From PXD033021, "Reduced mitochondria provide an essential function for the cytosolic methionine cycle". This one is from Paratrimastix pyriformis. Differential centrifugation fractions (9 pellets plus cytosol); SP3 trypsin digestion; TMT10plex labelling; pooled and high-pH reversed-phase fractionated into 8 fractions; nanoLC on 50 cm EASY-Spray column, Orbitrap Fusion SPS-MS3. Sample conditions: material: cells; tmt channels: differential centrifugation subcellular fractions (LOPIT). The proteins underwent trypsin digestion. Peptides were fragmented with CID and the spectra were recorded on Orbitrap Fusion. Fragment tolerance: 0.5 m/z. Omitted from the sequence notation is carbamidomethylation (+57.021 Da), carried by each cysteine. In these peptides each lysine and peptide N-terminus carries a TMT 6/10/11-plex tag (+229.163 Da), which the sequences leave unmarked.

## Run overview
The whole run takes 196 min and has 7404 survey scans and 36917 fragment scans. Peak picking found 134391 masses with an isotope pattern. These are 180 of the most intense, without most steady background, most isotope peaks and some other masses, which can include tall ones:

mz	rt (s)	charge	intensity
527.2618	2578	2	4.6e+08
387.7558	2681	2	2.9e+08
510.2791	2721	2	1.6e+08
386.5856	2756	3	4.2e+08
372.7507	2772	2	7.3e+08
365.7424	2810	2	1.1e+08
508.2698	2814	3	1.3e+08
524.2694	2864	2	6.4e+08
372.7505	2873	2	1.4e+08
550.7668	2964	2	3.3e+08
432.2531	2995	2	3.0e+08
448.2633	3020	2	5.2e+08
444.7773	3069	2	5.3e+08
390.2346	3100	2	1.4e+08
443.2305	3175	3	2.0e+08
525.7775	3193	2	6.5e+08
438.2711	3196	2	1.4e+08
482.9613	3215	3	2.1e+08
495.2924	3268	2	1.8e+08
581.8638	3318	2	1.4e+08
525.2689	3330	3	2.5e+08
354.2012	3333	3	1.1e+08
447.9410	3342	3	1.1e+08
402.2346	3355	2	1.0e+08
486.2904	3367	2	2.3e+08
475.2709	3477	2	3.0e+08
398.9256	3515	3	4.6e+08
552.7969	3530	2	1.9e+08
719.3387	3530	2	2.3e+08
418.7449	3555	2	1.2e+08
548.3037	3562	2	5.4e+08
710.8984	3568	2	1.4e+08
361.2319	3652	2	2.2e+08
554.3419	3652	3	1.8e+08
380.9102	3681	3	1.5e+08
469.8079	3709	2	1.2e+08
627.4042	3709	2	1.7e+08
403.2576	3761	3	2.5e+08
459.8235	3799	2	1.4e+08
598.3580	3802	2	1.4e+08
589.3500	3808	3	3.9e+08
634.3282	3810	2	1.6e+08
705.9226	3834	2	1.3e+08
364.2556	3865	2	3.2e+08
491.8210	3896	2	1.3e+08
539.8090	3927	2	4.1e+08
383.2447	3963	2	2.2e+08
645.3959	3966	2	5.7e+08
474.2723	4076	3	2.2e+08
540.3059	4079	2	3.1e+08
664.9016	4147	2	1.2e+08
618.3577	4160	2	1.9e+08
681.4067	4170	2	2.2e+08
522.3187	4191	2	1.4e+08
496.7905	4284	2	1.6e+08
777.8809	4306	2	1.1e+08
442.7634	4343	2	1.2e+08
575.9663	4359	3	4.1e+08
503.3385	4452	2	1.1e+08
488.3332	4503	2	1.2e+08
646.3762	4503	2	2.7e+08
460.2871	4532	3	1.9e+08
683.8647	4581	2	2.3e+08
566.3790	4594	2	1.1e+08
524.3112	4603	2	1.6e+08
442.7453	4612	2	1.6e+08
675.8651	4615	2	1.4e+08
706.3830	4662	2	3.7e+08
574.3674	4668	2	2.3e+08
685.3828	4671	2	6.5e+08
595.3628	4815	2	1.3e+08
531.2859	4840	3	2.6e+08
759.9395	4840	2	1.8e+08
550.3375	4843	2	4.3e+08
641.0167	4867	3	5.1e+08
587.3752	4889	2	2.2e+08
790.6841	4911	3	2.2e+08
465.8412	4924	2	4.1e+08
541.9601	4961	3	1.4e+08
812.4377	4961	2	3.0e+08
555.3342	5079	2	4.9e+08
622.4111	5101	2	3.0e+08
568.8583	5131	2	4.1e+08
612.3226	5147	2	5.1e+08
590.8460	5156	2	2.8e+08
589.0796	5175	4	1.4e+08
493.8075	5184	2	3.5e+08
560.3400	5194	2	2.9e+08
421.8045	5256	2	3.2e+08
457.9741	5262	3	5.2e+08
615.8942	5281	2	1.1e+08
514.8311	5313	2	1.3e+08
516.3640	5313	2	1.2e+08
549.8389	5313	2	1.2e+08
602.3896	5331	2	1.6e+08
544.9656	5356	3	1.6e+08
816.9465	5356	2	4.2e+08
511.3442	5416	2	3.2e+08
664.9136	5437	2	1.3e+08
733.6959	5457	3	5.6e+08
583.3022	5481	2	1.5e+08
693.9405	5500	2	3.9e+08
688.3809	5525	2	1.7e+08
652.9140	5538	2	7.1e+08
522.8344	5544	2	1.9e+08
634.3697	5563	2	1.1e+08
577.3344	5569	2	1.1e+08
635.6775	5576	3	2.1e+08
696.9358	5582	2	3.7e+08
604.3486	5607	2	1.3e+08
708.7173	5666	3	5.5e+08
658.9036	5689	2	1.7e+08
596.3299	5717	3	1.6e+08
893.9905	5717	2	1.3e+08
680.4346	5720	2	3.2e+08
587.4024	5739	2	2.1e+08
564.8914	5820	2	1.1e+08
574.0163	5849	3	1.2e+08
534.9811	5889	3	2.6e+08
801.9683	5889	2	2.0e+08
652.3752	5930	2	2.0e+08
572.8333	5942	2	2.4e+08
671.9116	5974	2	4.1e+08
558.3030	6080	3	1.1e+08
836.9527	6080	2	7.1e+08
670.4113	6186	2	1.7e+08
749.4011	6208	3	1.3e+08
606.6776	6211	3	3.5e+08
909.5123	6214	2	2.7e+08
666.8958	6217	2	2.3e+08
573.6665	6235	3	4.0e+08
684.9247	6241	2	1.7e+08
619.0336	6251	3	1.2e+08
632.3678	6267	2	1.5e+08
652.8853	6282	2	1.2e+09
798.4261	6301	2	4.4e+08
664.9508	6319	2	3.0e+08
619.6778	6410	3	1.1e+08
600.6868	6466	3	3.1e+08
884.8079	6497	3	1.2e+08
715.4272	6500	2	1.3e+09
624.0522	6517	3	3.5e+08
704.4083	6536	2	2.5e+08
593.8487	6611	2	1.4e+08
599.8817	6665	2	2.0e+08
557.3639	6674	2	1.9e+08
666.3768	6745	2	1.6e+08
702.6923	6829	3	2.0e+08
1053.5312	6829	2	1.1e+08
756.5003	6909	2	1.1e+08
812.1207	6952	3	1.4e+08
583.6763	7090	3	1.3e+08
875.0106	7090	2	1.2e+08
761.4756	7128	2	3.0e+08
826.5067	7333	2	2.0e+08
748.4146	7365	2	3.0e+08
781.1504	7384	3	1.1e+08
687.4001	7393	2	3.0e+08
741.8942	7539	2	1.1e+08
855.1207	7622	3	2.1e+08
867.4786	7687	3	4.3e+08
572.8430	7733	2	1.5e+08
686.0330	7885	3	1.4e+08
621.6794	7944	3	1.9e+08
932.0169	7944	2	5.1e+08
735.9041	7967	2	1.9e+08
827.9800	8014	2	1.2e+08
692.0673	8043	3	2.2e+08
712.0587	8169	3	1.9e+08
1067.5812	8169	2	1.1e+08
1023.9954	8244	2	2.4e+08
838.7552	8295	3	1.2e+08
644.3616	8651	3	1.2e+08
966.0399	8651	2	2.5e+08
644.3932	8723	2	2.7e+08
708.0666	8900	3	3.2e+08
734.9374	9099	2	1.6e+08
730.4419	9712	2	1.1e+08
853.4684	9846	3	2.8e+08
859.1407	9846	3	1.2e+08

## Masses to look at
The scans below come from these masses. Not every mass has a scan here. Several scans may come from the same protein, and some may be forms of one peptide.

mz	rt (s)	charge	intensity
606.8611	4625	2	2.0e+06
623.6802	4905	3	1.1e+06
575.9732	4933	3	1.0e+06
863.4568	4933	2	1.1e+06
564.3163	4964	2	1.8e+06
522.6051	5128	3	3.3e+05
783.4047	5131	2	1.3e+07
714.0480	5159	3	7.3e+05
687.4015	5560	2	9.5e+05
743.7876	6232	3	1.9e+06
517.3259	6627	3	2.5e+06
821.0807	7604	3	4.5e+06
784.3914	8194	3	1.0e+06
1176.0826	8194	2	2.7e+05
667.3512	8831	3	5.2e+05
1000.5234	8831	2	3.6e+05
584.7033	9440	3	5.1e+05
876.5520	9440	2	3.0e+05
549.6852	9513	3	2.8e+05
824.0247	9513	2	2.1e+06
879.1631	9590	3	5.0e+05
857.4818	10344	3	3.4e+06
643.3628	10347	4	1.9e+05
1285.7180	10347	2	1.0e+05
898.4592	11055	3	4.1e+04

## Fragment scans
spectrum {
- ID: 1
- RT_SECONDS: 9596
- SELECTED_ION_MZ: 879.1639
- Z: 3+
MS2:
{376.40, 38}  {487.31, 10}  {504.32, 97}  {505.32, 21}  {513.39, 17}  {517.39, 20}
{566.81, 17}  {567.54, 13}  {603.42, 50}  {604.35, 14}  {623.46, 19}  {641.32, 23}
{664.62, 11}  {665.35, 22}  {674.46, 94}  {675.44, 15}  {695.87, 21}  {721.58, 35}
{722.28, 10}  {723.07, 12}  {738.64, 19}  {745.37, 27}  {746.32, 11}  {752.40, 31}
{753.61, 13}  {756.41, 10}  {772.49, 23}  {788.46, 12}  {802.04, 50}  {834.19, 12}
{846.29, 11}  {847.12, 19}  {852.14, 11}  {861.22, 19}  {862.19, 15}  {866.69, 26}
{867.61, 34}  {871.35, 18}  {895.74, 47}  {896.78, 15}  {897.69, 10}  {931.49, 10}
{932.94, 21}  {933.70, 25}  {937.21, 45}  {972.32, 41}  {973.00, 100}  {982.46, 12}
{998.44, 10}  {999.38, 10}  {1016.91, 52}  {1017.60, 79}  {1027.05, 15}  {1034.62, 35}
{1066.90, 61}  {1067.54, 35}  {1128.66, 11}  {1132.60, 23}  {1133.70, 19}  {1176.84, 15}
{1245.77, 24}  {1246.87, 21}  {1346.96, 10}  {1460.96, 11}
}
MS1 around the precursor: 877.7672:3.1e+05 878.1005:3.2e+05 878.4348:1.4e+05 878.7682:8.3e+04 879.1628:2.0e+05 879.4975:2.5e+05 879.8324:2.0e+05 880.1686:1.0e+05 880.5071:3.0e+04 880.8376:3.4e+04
Annotation: y1 at 376.40; y2 at 504.32; y3 at 603.42; y4 at 674.46; y5 at 745.37; y7 at 933.70; y11 2+ at 695.87; y12 2+ at 752.40; y13 2+ at 802.04; b5 at 756.41; b8 at 1132.60; b9 at 1245.77; b13 2+ at 852.14; b14 2+ at 895.74; b17 2+ at 1016.91; b18 2+ at 1066.90; y2-NH3 at 487.31; y15-H2O 2+ at 931.49; b11-H2O 2+ at 721.58; b15-H2O 2+ at 937.21; y2 M+1 at 505.32; y3 M+1 at 604.35; y4 M+1 at 675.44; y5 M+1 at 746.32; b8 M+1 at 1133.70; b9 M+1 at 1246.87
Candidates, best first:
* INDAINYVLTLDQSTAAVQK: 0.99
Protein: Uncharacterized protein (PAPYR_3698, A0ABQ8UQI1)

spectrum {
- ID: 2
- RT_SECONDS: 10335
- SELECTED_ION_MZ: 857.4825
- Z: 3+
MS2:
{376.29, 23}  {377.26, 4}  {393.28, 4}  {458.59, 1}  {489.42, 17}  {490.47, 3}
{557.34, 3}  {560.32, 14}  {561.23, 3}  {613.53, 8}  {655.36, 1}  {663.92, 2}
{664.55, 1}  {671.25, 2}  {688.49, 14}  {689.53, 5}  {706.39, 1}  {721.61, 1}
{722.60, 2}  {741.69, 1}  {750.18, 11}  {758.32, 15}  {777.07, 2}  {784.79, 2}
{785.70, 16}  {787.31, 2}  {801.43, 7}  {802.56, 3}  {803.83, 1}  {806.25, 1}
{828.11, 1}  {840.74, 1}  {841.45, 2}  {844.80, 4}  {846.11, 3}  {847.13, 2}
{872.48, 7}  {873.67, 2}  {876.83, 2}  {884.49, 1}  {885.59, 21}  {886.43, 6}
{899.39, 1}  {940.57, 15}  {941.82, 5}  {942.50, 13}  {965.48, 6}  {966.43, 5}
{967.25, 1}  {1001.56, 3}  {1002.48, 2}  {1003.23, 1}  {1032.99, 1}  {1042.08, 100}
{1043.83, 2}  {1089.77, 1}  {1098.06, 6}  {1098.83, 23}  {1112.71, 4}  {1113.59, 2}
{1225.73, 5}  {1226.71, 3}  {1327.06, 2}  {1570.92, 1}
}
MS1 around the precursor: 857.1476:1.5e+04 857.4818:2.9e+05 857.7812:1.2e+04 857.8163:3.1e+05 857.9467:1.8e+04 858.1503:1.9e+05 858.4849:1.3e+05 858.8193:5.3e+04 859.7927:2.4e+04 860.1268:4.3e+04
Annotation: y1 at 376.29; y2 at 489.42; y3 at 560.32; y4 at 688.49; y5 at 801.43; y6 at 872.48; y7 at 1001.56; b1 at 393.28; b7 at 965.48; b9 at 1225.73; b12 2+ at 750.18; b13 2+ at 785.70; b15 2+ at 885.59; b19 2+ at 1098.06; y1 M+1 at 377.26; y4 M+1 at 689.53; y5 M+1 at 802.56; y6 M+1 at 873.67
Candidates, best first:
* YPAGSFIFLTDGAEALQALK: 0.99
Protein: Epithelial splicing regulatory protein 2 (PAPYR_3049, A0ABQ8UNQ8)

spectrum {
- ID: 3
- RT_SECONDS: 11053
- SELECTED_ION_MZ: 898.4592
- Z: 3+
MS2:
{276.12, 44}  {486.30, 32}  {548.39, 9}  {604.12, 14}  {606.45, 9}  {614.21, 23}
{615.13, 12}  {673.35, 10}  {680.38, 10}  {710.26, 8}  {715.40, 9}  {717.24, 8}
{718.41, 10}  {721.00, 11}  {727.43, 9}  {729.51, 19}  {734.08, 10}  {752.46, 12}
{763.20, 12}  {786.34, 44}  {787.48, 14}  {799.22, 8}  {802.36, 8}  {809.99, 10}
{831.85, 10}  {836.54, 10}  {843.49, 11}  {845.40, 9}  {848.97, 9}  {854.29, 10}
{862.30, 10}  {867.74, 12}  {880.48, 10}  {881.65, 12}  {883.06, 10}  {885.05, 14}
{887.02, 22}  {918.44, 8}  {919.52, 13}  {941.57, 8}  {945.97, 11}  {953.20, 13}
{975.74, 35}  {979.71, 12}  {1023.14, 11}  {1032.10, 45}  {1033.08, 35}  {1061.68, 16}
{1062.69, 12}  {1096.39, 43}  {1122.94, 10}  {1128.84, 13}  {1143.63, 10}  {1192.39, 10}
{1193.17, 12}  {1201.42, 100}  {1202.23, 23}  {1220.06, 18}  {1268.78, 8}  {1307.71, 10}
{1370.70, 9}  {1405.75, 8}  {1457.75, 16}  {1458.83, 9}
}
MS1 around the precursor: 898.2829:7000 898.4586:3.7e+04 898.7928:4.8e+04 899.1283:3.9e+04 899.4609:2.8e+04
Annotation: -
Candidates, best first: no reliable match

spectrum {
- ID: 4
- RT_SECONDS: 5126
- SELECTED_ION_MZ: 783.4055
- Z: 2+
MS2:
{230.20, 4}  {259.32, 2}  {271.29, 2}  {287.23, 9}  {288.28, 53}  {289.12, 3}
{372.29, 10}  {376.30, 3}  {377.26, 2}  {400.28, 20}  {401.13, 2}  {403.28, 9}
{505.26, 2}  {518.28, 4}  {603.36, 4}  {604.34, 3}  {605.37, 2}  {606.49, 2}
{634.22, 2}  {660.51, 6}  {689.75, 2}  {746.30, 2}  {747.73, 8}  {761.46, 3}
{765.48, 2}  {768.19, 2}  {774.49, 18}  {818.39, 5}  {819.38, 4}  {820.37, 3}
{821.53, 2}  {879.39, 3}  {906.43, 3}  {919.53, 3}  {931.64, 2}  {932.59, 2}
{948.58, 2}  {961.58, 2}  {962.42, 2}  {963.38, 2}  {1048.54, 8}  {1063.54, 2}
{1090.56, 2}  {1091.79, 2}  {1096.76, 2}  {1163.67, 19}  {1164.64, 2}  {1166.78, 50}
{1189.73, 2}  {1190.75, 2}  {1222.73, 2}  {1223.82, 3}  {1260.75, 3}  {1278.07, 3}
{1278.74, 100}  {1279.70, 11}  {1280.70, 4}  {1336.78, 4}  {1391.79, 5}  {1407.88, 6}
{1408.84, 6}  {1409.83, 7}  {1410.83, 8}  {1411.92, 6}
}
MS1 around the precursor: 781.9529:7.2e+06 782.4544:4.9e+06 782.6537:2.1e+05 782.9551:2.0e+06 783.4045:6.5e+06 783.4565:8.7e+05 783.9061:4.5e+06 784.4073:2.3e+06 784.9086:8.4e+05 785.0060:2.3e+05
Annotation: y2 at 288.28; y3 at 403.28; y4 at 518.28; y8 at 906.43; y10 at 1166.78; b1 at 287.23; b2 at 400.28; b4 at 660.51; b5 at 747.73; b6 at 818.39; b7 at 919.53; b8 at 1048.54; b9 at 1163.67; b10 at 1278.74; b11 at 1391.79; b10-H2O at 1260.75; a2 at 372.29; prec-H2O 2+ at 774.49; b2 M+1 at 401.13; b9 M+1 at 1164.64
Candidates, best first:
* GLPYSATEDDIR: 0.99
Protein: Epithelial splicing regulatory protein 2 (PAPYR_3049, A0ABQ8UNQ8)

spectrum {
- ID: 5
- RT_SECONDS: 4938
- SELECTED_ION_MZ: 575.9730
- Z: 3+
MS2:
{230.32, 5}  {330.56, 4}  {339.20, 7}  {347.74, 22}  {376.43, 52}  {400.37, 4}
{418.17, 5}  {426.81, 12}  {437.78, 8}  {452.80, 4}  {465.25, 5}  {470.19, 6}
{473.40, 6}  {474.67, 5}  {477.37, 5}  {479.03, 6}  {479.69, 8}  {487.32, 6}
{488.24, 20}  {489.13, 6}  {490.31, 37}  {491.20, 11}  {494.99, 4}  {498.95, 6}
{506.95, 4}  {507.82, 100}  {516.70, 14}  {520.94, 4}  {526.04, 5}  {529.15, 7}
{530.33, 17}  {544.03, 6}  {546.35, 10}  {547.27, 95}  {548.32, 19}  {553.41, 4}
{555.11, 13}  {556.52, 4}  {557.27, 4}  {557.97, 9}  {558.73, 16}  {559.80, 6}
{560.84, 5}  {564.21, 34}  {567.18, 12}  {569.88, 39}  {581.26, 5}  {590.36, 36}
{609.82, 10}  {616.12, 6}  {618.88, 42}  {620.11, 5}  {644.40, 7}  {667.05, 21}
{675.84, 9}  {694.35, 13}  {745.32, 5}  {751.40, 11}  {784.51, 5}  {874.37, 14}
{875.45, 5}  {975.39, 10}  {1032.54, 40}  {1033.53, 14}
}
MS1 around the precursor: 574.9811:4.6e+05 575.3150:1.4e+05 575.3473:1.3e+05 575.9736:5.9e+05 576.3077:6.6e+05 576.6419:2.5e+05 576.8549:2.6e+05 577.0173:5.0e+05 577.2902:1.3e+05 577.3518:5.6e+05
Annotation: y2 at 490.31; y3 at 547.27; y4 at 694.35; y4 2+ at 347.74; y5 at 751.40; y6 2+ at 426.81; b2 at 400.37; b3 at 487.32; b5 at 745.32; b6 at 874.37; b6 2+ at 437.78; b7 at 975.39; b7 2+ at 488.24; b8 at 1032.54; b8 2+ at 516.70; b9 2+ at 590.36; b10 2+ at 618.88; b11 2+ at 675.84; y3-NH3 at 530.33; b8-H2O 2+ at 507.82; b9-H2O 2+ at 581.26; b10-H2O 2+ at 609.82; b11-H2O 2+ at 667.05; y1 or y5 2+ at 376.43; prec-H2O 3+ at 569.88; y3 M+1 at 548.32; b6 M+1 at 875.45; b8 M+1 at 1033.53
Candidates, best first:
* GLSEEETGFGNK: 0.99
Protein: Dynein intermediate chain 2 (PAPYR_2224, A0ABQ8UPV8)

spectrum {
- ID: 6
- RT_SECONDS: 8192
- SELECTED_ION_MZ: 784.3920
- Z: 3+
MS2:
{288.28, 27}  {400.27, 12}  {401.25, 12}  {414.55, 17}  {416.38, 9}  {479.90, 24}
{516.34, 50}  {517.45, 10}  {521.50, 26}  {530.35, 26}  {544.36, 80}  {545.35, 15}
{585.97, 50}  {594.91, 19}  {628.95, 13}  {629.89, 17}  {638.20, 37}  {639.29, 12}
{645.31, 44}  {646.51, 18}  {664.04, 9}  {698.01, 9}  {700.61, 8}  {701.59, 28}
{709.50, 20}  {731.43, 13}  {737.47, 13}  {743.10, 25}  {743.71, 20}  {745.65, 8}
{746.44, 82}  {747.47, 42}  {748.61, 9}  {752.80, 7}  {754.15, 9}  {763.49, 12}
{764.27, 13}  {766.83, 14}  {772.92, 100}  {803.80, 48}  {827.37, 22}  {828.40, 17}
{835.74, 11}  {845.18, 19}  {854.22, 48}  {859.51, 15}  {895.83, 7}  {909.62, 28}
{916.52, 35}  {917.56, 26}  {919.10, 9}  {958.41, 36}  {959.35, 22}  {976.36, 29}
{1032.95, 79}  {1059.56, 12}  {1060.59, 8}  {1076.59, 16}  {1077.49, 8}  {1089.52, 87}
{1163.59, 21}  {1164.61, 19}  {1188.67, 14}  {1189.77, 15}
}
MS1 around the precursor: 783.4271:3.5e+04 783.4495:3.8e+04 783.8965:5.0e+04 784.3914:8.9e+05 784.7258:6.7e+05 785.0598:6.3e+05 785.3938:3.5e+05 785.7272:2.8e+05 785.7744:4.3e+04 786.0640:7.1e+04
Annotation: y2 at 288.28; y3 at 401.25; y4 at 516.34; y5 at 645.31; y6 at 746.44; y7 at 859.51; y8 at 916.52; y9 at 1076.59; y10 at 1163.59; b2 at 416.38; b3 at 544.36; b6 at 958.41; b7 at 1059.56; b8 at 1188.67; b9 2+ at 638.20; b12 2+ at 803.80; b13 2+ at 854.22; b16 2+ at 1032.95; b17 2+ at 1089.52; b10-H2O 2+ at 709.50; b14-H2O 2+ at 909.62; y4 M+1 at 517.45; b3 M+1 at 545.35; y6 M+1 at 747.47; b6 M+1 at 959.35; b7 M+1 at 1060.59; y9 M+1 at 1077.49; y10 M+1 at 1164.61
Candidates, best first:
* SVQPWMTESCGLTEDILR: 0.99
Protein: Epithelial splicing regulatory protein 2 (PAPYR_3049, A0ABQ8UNQ8)

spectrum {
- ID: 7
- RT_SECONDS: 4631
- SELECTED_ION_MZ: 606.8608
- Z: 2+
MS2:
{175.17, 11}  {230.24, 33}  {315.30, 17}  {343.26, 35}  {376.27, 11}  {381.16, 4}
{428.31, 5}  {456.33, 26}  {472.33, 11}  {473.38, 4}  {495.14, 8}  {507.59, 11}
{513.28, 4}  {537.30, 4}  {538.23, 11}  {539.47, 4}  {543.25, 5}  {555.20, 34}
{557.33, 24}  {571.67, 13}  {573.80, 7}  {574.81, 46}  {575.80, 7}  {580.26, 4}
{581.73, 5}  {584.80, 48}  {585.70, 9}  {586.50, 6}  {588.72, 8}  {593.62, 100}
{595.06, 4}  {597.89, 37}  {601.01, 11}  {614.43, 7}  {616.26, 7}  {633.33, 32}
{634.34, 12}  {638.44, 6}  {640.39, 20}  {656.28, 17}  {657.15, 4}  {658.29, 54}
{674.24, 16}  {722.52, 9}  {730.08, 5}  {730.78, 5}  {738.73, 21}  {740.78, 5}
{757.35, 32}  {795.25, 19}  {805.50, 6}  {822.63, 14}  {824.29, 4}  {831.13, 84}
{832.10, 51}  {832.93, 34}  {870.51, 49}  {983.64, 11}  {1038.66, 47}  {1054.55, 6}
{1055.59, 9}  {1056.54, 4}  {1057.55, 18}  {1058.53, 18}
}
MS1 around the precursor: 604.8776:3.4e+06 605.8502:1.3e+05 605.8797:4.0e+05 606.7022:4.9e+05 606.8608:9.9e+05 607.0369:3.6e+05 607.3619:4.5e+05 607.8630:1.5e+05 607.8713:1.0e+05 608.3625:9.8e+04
Annotation: y1 at 175.17; y5 at 555.20; y6 at 656.28; y7 at 757.35; y8 at 870.51; b1 at 343.26; b2 at 456.33; b3 at 557.33; b4 at 658.29; b8 at 1038.66; y5-H2O at 537.30; y5-NH3 at 538.23; y6-H2O at 638.44; b4-H2O at 640.39; a1 at 315.30; a2 at 428.31; prec-H2O 2+ at 597.89; y6 M+1 at 657.15
Candidates, best first:
* LLTTPPADR: 0.99
Protein: Uncharacterized protein (PAPYR_9435, A0ABQ8UAZ2)

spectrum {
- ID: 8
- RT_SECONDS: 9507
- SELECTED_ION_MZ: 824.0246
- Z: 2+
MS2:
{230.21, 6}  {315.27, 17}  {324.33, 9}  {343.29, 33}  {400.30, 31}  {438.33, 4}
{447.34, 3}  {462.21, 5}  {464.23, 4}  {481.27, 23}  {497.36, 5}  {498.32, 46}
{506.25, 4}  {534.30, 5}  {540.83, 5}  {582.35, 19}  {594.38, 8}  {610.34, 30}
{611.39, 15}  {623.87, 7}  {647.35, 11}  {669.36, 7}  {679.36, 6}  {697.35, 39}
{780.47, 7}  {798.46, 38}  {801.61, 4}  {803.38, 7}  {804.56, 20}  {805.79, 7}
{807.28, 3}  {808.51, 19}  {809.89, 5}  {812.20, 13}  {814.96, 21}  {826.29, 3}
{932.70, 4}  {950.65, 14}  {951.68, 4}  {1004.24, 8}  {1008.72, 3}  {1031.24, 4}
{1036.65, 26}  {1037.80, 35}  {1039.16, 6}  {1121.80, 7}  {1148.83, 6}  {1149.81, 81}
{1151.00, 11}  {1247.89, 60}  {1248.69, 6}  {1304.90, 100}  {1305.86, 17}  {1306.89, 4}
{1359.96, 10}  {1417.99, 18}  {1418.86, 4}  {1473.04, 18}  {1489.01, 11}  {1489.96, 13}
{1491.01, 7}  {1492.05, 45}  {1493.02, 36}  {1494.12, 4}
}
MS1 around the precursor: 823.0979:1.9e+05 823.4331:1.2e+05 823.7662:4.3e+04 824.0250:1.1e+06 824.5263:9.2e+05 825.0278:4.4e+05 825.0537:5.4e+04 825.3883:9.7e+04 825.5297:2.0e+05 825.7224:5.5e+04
Annotation: y4 at 498.32; y8 at 950.65; y9 at 1037.80; y11 at 1247.89; y12 at 1304.90; b1 at 343.29; b2 at 400.30; b3 at 497.36; b4 at 610.34; b5 at 697.35; b8 at 1036.65; b9 at 1149.81; b11 at 1359.96; b12 at 1473.04; y4-NH3 at 481.27; y5-NH3 at 594.38; y7-NH3 at 804.56; y8-H2O at 932.70; b5-H2O at 679.36; b6-H2O at 808.51; a1 at 315.27; a4 at 582.35; a5 at 669.36; a8 at 1008.72; a9 at 1121.80; prec-H2O 2+ at 814.96; y8 M+1 at 951.68; b9 M+1 at 1151.00; y11 M+1 at 1248.69; y12 M+1 at 1305.86
Candidates, best first:
* LGPLSEPLLPLLR: 0.99
Protein: Ubiquitin family (PAPYR_10770, A0ABQ8U838)

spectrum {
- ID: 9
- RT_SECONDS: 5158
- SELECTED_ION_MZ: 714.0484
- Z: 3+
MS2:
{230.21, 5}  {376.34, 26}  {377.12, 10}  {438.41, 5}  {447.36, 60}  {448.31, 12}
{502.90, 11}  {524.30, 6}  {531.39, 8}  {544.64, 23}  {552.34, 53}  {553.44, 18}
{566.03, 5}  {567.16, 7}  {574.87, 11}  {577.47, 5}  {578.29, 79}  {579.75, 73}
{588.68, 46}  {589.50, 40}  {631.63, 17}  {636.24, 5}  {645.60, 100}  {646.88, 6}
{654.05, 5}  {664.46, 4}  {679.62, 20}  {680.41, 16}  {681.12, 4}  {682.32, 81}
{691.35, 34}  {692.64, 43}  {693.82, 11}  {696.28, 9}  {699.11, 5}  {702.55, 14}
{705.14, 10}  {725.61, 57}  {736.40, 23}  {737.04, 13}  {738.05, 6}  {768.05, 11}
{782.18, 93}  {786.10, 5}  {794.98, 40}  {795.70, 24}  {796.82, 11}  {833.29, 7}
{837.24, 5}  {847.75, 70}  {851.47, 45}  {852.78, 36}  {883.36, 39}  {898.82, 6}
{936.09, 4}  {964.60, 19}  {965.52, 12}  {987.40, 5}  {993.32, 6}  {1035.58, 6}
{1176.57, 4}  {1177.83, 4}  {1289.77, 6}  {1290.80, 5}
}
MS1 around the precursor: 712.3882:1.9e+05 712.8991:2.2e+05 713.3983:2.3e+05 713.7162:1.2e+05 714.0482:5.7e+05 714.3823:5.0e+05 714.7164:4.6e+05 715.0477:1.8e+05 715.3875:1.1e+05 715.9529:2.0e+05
Annotation: y1 at 376.34; y2 at 447.36; y3 at 578.29; y4 at 691.35; y5 at 851.47; y6 at 964.60; y7 at 1035.58; y12 2+ at 794.98; b3 at 552.34; b6 2+ at 438.41; b7 2+ at 502.90; b9 at 1176.57; b9 2+ at 588.68; b10 at 1289.77; b10 2+ at 645.60; b11 2+ at 725.61; b12 2+ at 782.18; b13 2+ at 847.75; b14 2+ at 883.36; y12-H2O 2+ at 786.10; a3 at 524.30; b8-H2O 2+ or b8-NH3 2+ at 544.64; y2 M+1 at 448.31; y6 M+1 at 965.52; b10 M+1 at 1290.80
Candidates, best first:
* QGHPPEETAICIMAK: 0.99
Protein: RNA ligase, T4 RnlA family (PAPYR_1243, A0ABQ8USG6)

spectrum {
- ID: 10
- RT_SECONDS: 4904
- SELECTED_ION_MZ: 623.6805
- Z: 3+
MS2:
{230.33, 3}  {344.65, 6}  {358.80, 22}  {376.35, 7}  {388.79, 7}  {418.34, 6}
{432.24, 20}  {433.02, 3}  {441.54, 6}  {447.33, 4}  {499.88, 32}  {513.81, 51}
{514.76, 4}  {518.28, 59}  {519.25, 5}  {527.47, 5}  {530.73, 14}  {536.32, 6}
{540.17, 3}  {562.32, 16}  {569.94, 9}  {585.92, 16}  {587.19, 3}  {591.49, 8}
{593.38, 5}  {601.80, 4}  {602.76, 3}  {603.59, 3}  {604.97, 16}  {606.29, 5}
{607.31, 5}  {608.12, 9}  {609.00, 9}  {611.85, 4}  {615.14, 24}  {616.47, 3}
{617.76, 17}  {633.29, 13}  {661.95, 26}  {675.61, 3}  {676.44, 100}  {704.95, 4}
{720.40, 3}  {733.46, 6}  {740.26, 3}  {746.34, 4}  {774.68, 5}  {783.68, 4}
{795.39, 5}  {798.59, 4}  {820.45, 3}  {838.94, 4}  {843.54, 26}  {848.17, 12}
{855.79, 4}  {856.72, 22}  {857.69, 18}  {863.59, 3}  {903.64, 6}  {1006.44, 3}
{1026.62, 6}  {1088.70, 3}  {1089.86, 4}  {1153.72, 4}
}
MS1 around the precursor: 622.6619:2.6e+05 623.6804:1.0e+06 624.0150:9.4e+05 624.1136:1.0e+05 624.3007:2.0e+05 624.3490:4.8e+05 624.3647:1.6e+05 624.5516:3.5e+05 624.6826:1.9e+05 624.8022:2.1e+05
Annotation: y5 at 518.28; y6 at 633.29; y7 at 746.34; y8 at 843.54; y9 at 1006.44; y10 at 1153.72; b2 2+ at 358.80; b3 at 863.59; b3 2+ at 432.24; b4 at 1026.62; b4 2+ at 513.81; b5 2+ at 562.32; b7 2+ at 676.44; b8 2+ at 704.95; b9 2+ at 733.46; b11 2+ at 848.17; prec-H2O 3+ at 617.76; y5 M+1 at 519.25
Candidates, best first:
* KEFYPLN[Deamidated]GGTQR: 0.99
Protein: C2 domain-containing protein (PAPYR_5047, A0ABQ8UQL4)

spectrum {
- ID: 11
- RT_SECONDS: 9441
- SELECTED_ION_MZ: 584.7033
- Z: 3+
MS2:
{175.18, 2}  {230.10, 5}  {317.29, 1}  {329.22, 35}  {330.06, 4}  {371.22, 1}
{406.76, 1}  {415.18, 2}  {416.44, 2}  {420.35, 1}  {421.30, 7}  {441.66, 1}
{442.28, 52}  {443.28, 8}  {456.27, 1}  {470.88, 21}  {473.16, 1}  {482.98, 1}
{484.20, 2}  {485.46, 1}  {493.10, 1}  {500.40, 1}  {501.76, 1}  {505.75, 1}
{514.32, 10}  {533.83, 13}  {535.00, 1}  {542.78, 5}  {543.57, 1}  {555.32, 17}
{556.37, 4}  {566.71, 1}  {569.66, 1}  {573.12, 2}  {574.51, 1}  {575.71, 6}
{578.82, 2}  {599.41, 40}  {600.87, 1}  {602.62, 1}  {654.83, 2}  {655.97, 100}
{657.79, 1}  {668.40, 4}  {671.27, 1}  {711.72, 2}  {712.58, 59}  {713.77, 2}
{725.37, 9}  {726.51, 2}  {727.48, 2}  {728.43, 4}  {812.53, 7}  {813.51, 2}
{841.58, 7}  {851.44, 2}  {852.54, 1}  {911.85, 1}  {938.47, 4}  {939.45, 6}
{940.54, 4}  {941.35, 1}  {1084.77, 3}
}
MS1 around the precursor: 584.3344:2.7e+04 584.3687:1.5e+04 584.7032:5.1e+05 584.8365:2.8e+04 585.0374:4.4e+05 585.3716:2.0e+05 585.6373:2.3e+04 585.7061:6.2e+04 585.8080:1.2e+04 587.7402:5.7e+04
Annotation: y3 at 329.22; y4 at 442.28; y5 at 555.32; y6 at 668.40; y7 at 725.37; y8 at 812.53; b6 at 728.43; b7 at 841.58; b7 2+ at 421.30; b8 2+ at 470.88; b9 2+ at 514.32; b10 at 1084.77; b10 2+ at 542.78; b11 2+ at 599.41; b12 2+ at 655.97; b13 2+ at 712.58; b10-H2O 2+ at 533.83; y7 M+1 at 726.51
Candidates, best first:
* LAGISGIVSGILIPGR: 0.99
Protein: YeeE/YedE family protein (PAPYR_10561, A0ABQ8U5N7)

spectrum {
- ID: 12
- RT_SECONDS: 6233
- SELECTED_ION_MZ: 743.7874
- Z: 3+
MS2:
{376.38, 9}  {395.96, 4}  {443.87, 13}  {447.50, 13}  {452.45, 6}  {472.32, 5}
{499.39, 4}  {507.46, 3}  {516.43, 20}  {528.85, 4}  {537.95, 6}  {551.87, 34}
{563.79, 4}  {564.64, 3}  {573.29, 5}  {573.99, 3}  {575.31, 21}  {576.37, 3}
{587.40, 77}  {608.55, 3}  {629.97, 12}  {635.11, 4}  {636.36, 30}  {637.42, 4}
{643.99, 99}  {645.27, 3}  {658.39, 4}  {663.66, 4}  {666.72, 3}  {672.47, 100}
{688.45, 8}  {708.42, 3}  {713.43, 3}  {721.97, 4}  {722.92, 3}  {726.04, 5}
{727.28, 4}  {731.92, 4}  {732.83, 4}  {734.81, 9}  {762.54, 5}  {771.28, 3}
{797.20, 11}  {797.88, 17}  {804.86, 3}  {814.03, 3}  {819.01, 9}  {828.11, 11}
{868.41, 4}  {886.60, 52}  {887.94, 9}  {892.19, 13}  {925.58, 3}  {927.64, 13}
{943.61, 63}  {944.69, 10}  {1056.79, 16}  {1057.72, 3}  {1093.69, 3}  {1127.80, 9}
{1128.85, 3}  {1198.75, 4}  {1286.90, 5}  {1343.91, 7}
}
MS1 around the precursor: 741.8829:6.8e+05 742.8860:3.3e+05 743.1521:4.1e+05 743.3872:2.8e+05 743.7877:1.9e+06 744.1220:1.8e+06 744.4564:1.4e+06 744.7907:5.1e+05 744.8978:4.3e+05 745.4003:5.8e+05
Annotation: y1 at 376.38; y2 at 447.50; y3 at 575.31; y4 at 688.45; y6 at 886.60; y6 2+ at 443.87; y7 at 943.61; y8 at 1056.79; y9 at 1127.80; y10 at 1198.75; y14 2+ at 797.88; b3 at 499.39; b4 at 636.36; b7 2+ at 452.45; b8 2+ at 516.43; b9 2+ at 551.87; b10 2+ at 587.40; b11 at 1286.90; b11 2+ at 643.99; b12 at 1343.91; b12 2+ at 672.47; b15 2+ at 828.11; b16 2+ at 892.19; b17 2+ at 927.64; y7-H2O at 925.58; b15-H2O 2+ at 819.01; y3 M+1 at 576.37; b4 M+1 at 637.42; y7 M+1 at 944.69; y8 M+1 at 1057.72; y9 M+1 at 1128.85
Candidates, best first:
* GLVHPGLQAALGPTLQAK: 0.99
Protein: Uncharacterized protein (PAPYR_9435, A0ABQ8UAZ2)

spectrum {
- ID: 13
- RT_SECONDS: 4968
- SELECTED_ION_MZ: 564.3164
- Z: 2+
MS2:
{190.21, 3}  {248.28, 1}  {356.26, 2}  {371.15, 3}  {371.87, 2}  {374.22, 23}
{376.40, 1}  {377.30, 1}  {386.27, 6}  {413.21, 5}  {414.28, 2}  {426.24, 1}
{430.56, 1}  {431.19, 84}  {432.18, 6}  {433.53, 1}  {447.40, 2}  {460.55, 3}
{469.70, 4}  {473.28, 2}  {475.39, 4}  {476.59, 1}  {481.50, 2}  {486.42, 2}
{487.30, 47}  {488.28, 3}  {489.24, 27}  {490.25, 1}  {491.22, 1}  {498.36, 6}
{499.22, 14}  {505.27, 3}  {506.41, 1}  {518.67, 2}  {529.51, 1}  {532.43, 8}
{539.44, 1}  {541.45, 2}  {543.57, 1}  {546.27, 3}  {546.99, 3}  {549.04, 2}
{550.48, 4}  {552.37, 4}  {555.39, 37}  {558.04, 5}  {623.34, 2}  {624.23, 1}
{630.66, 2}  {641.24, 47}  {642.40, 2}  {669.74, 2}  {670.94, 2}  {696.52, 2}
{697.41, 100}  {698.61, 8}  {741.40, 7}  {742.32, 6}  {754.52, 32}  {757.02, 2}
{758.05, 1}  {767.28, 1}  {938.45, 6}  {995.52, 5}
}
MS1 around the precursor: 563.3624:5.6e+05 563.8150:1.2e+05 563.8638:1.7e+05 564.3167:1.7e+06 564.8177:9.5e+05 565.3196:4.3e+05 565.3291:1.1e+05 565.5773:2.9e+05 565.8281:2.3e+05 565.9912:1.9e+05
Annotation: y2 at 190.21; y4 at 374.22; y5 at 431.19; y7 at 641.24; b2 at 386.27; b3 at 487.30; b5 at 697.41; b6 at 754.52; b8 at 938.45; b9 at 995.52; y5-H2O at 413.21; prec-H2O 2+ at 555.39; y5 M+1 at 432.18; b3 M+1 at 488.28; y7 M+1 at 642.40
Candidates, best first:
* GVTPIGPSGN: 0.99
Protein: C2 domain-containing protein (PAPYR_5047, A0ABQ8UQL4)

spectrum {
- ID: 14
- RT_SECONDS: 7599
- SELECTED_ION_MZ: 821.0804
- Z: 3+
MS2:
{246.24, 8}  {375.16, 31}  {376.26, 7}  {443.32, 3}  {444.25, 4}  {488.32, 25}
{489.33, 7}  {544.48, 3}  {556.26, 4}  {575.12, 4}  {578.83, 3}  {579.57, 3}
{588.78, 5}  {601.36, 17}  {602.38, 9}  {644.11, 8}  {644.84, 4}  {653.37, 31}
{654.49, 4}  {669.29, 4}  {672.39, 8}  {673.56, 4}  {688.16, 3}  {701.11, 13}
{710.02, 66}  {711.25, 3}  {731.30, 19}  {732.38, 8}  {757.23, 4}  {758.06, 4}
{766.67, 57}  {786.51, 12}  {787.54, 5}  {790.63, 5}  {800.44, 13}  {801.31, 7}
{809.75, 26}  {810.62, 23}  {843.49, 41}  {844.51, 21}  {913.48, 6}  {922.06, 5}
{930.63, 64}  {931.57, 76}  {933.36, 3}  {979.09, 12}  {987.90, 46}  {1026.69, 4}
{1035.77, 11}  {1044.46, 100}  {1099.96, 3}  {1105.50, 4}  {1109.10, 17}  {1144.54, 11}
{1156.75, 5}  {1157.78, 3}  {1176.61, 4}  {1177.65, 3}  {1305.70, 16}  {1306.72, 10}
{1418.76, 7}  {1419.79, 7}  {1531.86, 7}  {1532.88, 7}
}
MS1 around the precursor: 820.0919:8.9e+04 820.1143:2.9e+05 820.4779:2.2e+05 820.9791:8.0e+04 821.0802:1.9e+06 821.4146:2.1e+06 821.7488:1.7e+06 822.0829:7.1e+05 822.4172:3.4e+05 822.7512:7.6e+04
Annotation: -
Candidates, best first: no reliable match

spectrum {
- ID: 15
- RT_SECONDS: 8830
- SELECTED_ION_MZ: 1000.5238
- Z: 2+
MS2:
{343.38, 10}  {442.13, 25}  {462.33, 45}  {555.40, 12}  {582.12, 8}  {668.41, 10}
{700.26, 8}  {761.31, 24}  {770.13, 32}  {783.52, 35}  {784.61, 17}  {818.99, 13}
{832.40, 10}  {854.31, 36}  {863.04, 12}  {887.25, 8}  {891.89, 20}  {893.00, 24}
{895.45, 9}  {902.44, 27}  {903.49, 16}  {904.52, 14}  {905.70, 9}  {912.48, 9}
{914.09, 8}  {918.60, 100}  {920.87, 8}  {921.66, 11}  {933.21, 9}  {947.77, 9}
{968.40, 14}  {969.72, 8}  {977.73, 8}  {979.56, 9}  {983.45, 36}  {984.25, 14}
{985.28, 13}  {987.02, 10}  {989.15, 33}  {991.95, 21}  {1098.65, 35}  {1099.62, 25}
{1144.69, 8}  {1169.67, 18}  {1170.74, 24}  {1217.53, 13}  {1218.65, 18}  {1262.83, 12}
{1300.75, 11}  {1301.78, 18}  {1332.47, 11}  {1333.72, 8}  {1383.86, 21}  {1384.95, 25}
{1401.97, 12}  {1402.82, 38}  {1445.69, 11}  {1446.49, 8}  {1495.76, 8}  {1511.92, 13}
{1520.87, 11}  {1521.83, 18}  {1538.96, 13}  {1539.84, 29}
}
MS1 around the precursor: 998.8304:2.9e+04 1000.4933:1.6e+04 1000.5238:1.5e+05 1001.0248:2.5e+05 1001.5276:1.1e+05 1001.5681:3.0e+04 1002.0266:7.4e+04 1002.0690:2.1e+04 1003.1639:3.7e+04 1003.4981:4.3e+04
Annotation: y4 at 462.33; y6 at 700.26; y8 at 902.44; y11 at 1217.53; y12 at 1332.47; y13 at 1445.69; b1 at 343.38; b3 at 555.40; b4 at 668.41; b5 at 783.52; b6 at 912.48; b7 at 983.45; b8 at 1098.65; b9 at 1169.67; b10 at 1300.75; b12 at 1538.96; b12 2+ at 770.13; b14 2+ at 854.31; y5-NH3 at 582.12; b12-H2O at 1520.87; b5 M+1 at 784.61; y8 M+1 at 903.49; b7 M+1 at 984.25; b8 M+1 at 1099.62
Candidates, best first:
* LVILDEADAMTHPAQF: 0.99
Protein: Replication factor C subunit 5 (PAPYR_3761, A0ABQ8ULH6)

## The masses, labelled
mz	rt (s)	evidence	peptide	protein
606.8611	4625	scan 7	LLTTPPADR	Uncharacterized protein (A0ABQ8UAZ2)
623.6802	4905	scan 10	KEFYPLN[Deamidated]GGTQR	C2 domain-containing protein (A0ABQ8UQL4)
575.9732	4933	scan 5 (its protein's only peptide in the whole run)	GLSEEETGFGNK	Dynein intermediate chain 2 (A0ABQ8UPV8) (rests on one peptide)
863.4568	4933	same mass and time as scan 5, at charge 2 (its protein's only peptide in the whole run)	GLSEEETGFGNK	Dynein intermediate chain 2 (A0ABQ8UPV8) (rests on one peptide)
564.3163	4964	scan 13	GVTPIGPSGN	C2 domain-containing protein (A0ABQ8UQL4)
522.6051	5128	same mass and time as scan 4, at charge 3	GLPYSATEDDIR	Epithelial splicing regulatory protein 2 (A0ABQ8UNQ8)
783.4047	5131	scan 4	GLPYSATEDDIR	Epithelial splicing regulatory protein 2 (A0ABQ8UNQ8)
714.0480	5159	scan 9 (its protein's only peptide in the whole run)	QGHPPEETAICIMAK	RNA ligase, T4 RnlA family (A0ABQ8USG6) (rests on one peptide)
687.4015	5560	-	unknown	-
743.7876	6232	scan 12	GLVHPGLQAALGPTLQAK	Uncharacterized protein (A0ABQ8UAZ2)
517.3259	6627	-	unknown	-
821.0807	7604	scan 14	unknown	-
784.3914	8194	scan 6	SVQPWMTESCGLTEDILR	Epithelial splicing regulatory protein 2 (A0ABQ8UNQ8)
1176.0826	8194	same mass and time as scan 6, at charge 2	SVQPWMTESCGLTEDILR	Epithelial splicing regulatory protein 2 (A0ABQ8UNQ8)
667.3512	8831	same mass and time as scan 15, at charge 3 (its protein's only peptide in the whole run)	LVILDEADAMTHPAQF	Replication factor C subunit 5 (A0ABQ8ULH6) (rests on one peptide)
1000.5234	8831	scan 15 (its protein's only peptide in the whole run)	LVILDEADAMTHPAQF	Replication factor C subunit 5 (A0ABQ8ULH6) (rests on one peptide)
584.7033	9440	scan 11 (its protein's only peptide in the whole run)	LAGISGIVSGILIPGR	YeeE/YedE family protein (A0ABQ8U5N7) (rests on one peptide)
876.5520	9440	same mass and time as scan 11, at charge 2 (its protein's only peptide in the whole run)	LAGISGIVSGILIPGR	YeeE/YedE family protein (A0ABQ8U5N7) (rests on one peptide)
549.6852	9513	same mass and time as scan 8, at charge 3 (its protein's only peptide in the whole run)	LGPLSEPLLPLLR	Ubiquitin family (A0ABQ8U838) (rests on one peptide)
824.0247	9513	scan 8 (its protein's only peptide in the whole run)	LGPLSEPLLPLLR	Ubiquitin family (A0ABQ8U838) (rests on one peptide)
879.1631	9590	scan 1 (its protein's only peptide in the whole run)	INDAINYVLTLDQSTAAVQK	Uncharacterized protein (A0ABQ8UQI1) (rests on one peptide)
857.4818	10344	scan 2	YPAGSFIFLTDGAEALQALK	Epithelial splicing regulatory protein 2 (A0ABQ8UNQ8)
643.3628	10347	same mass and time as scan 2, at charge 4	YPAGSFIFLTDGAEALQALK	Epithelial splicing regulatory protein 2 (A0ABQ8UNQ8)
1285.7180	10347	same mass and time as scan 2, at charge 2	YPAGSFIFLTDGAEALQALK	Epithelial splicing regulatory protein 2 (A0ABQ8UNQ8)
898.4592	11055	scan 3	unknown	-

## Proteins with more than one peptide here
- Scans 2, 4 and 6: 3 peptides of Epithelial splicing regulatory protein 2 (PAPYR_3049, A0ABQ8UNQ8). These scans cover residues 109-126, 146-165 and 383-394 of its 754 residues.
- Scans 7 and 12: 2 peptides of Uncharacterized protein (PAPYR_9435, A0ABQ8UAZ2). These scans cover residues 50-58 and 361-378 of its 483 residues.
- Scans 10 and 13: 2 peptides of C2 domain-containing protein (PAPYR_5047, A0ABQ8UQL4). These scans cover residues 92-103 and 419-428 of its 950 residues.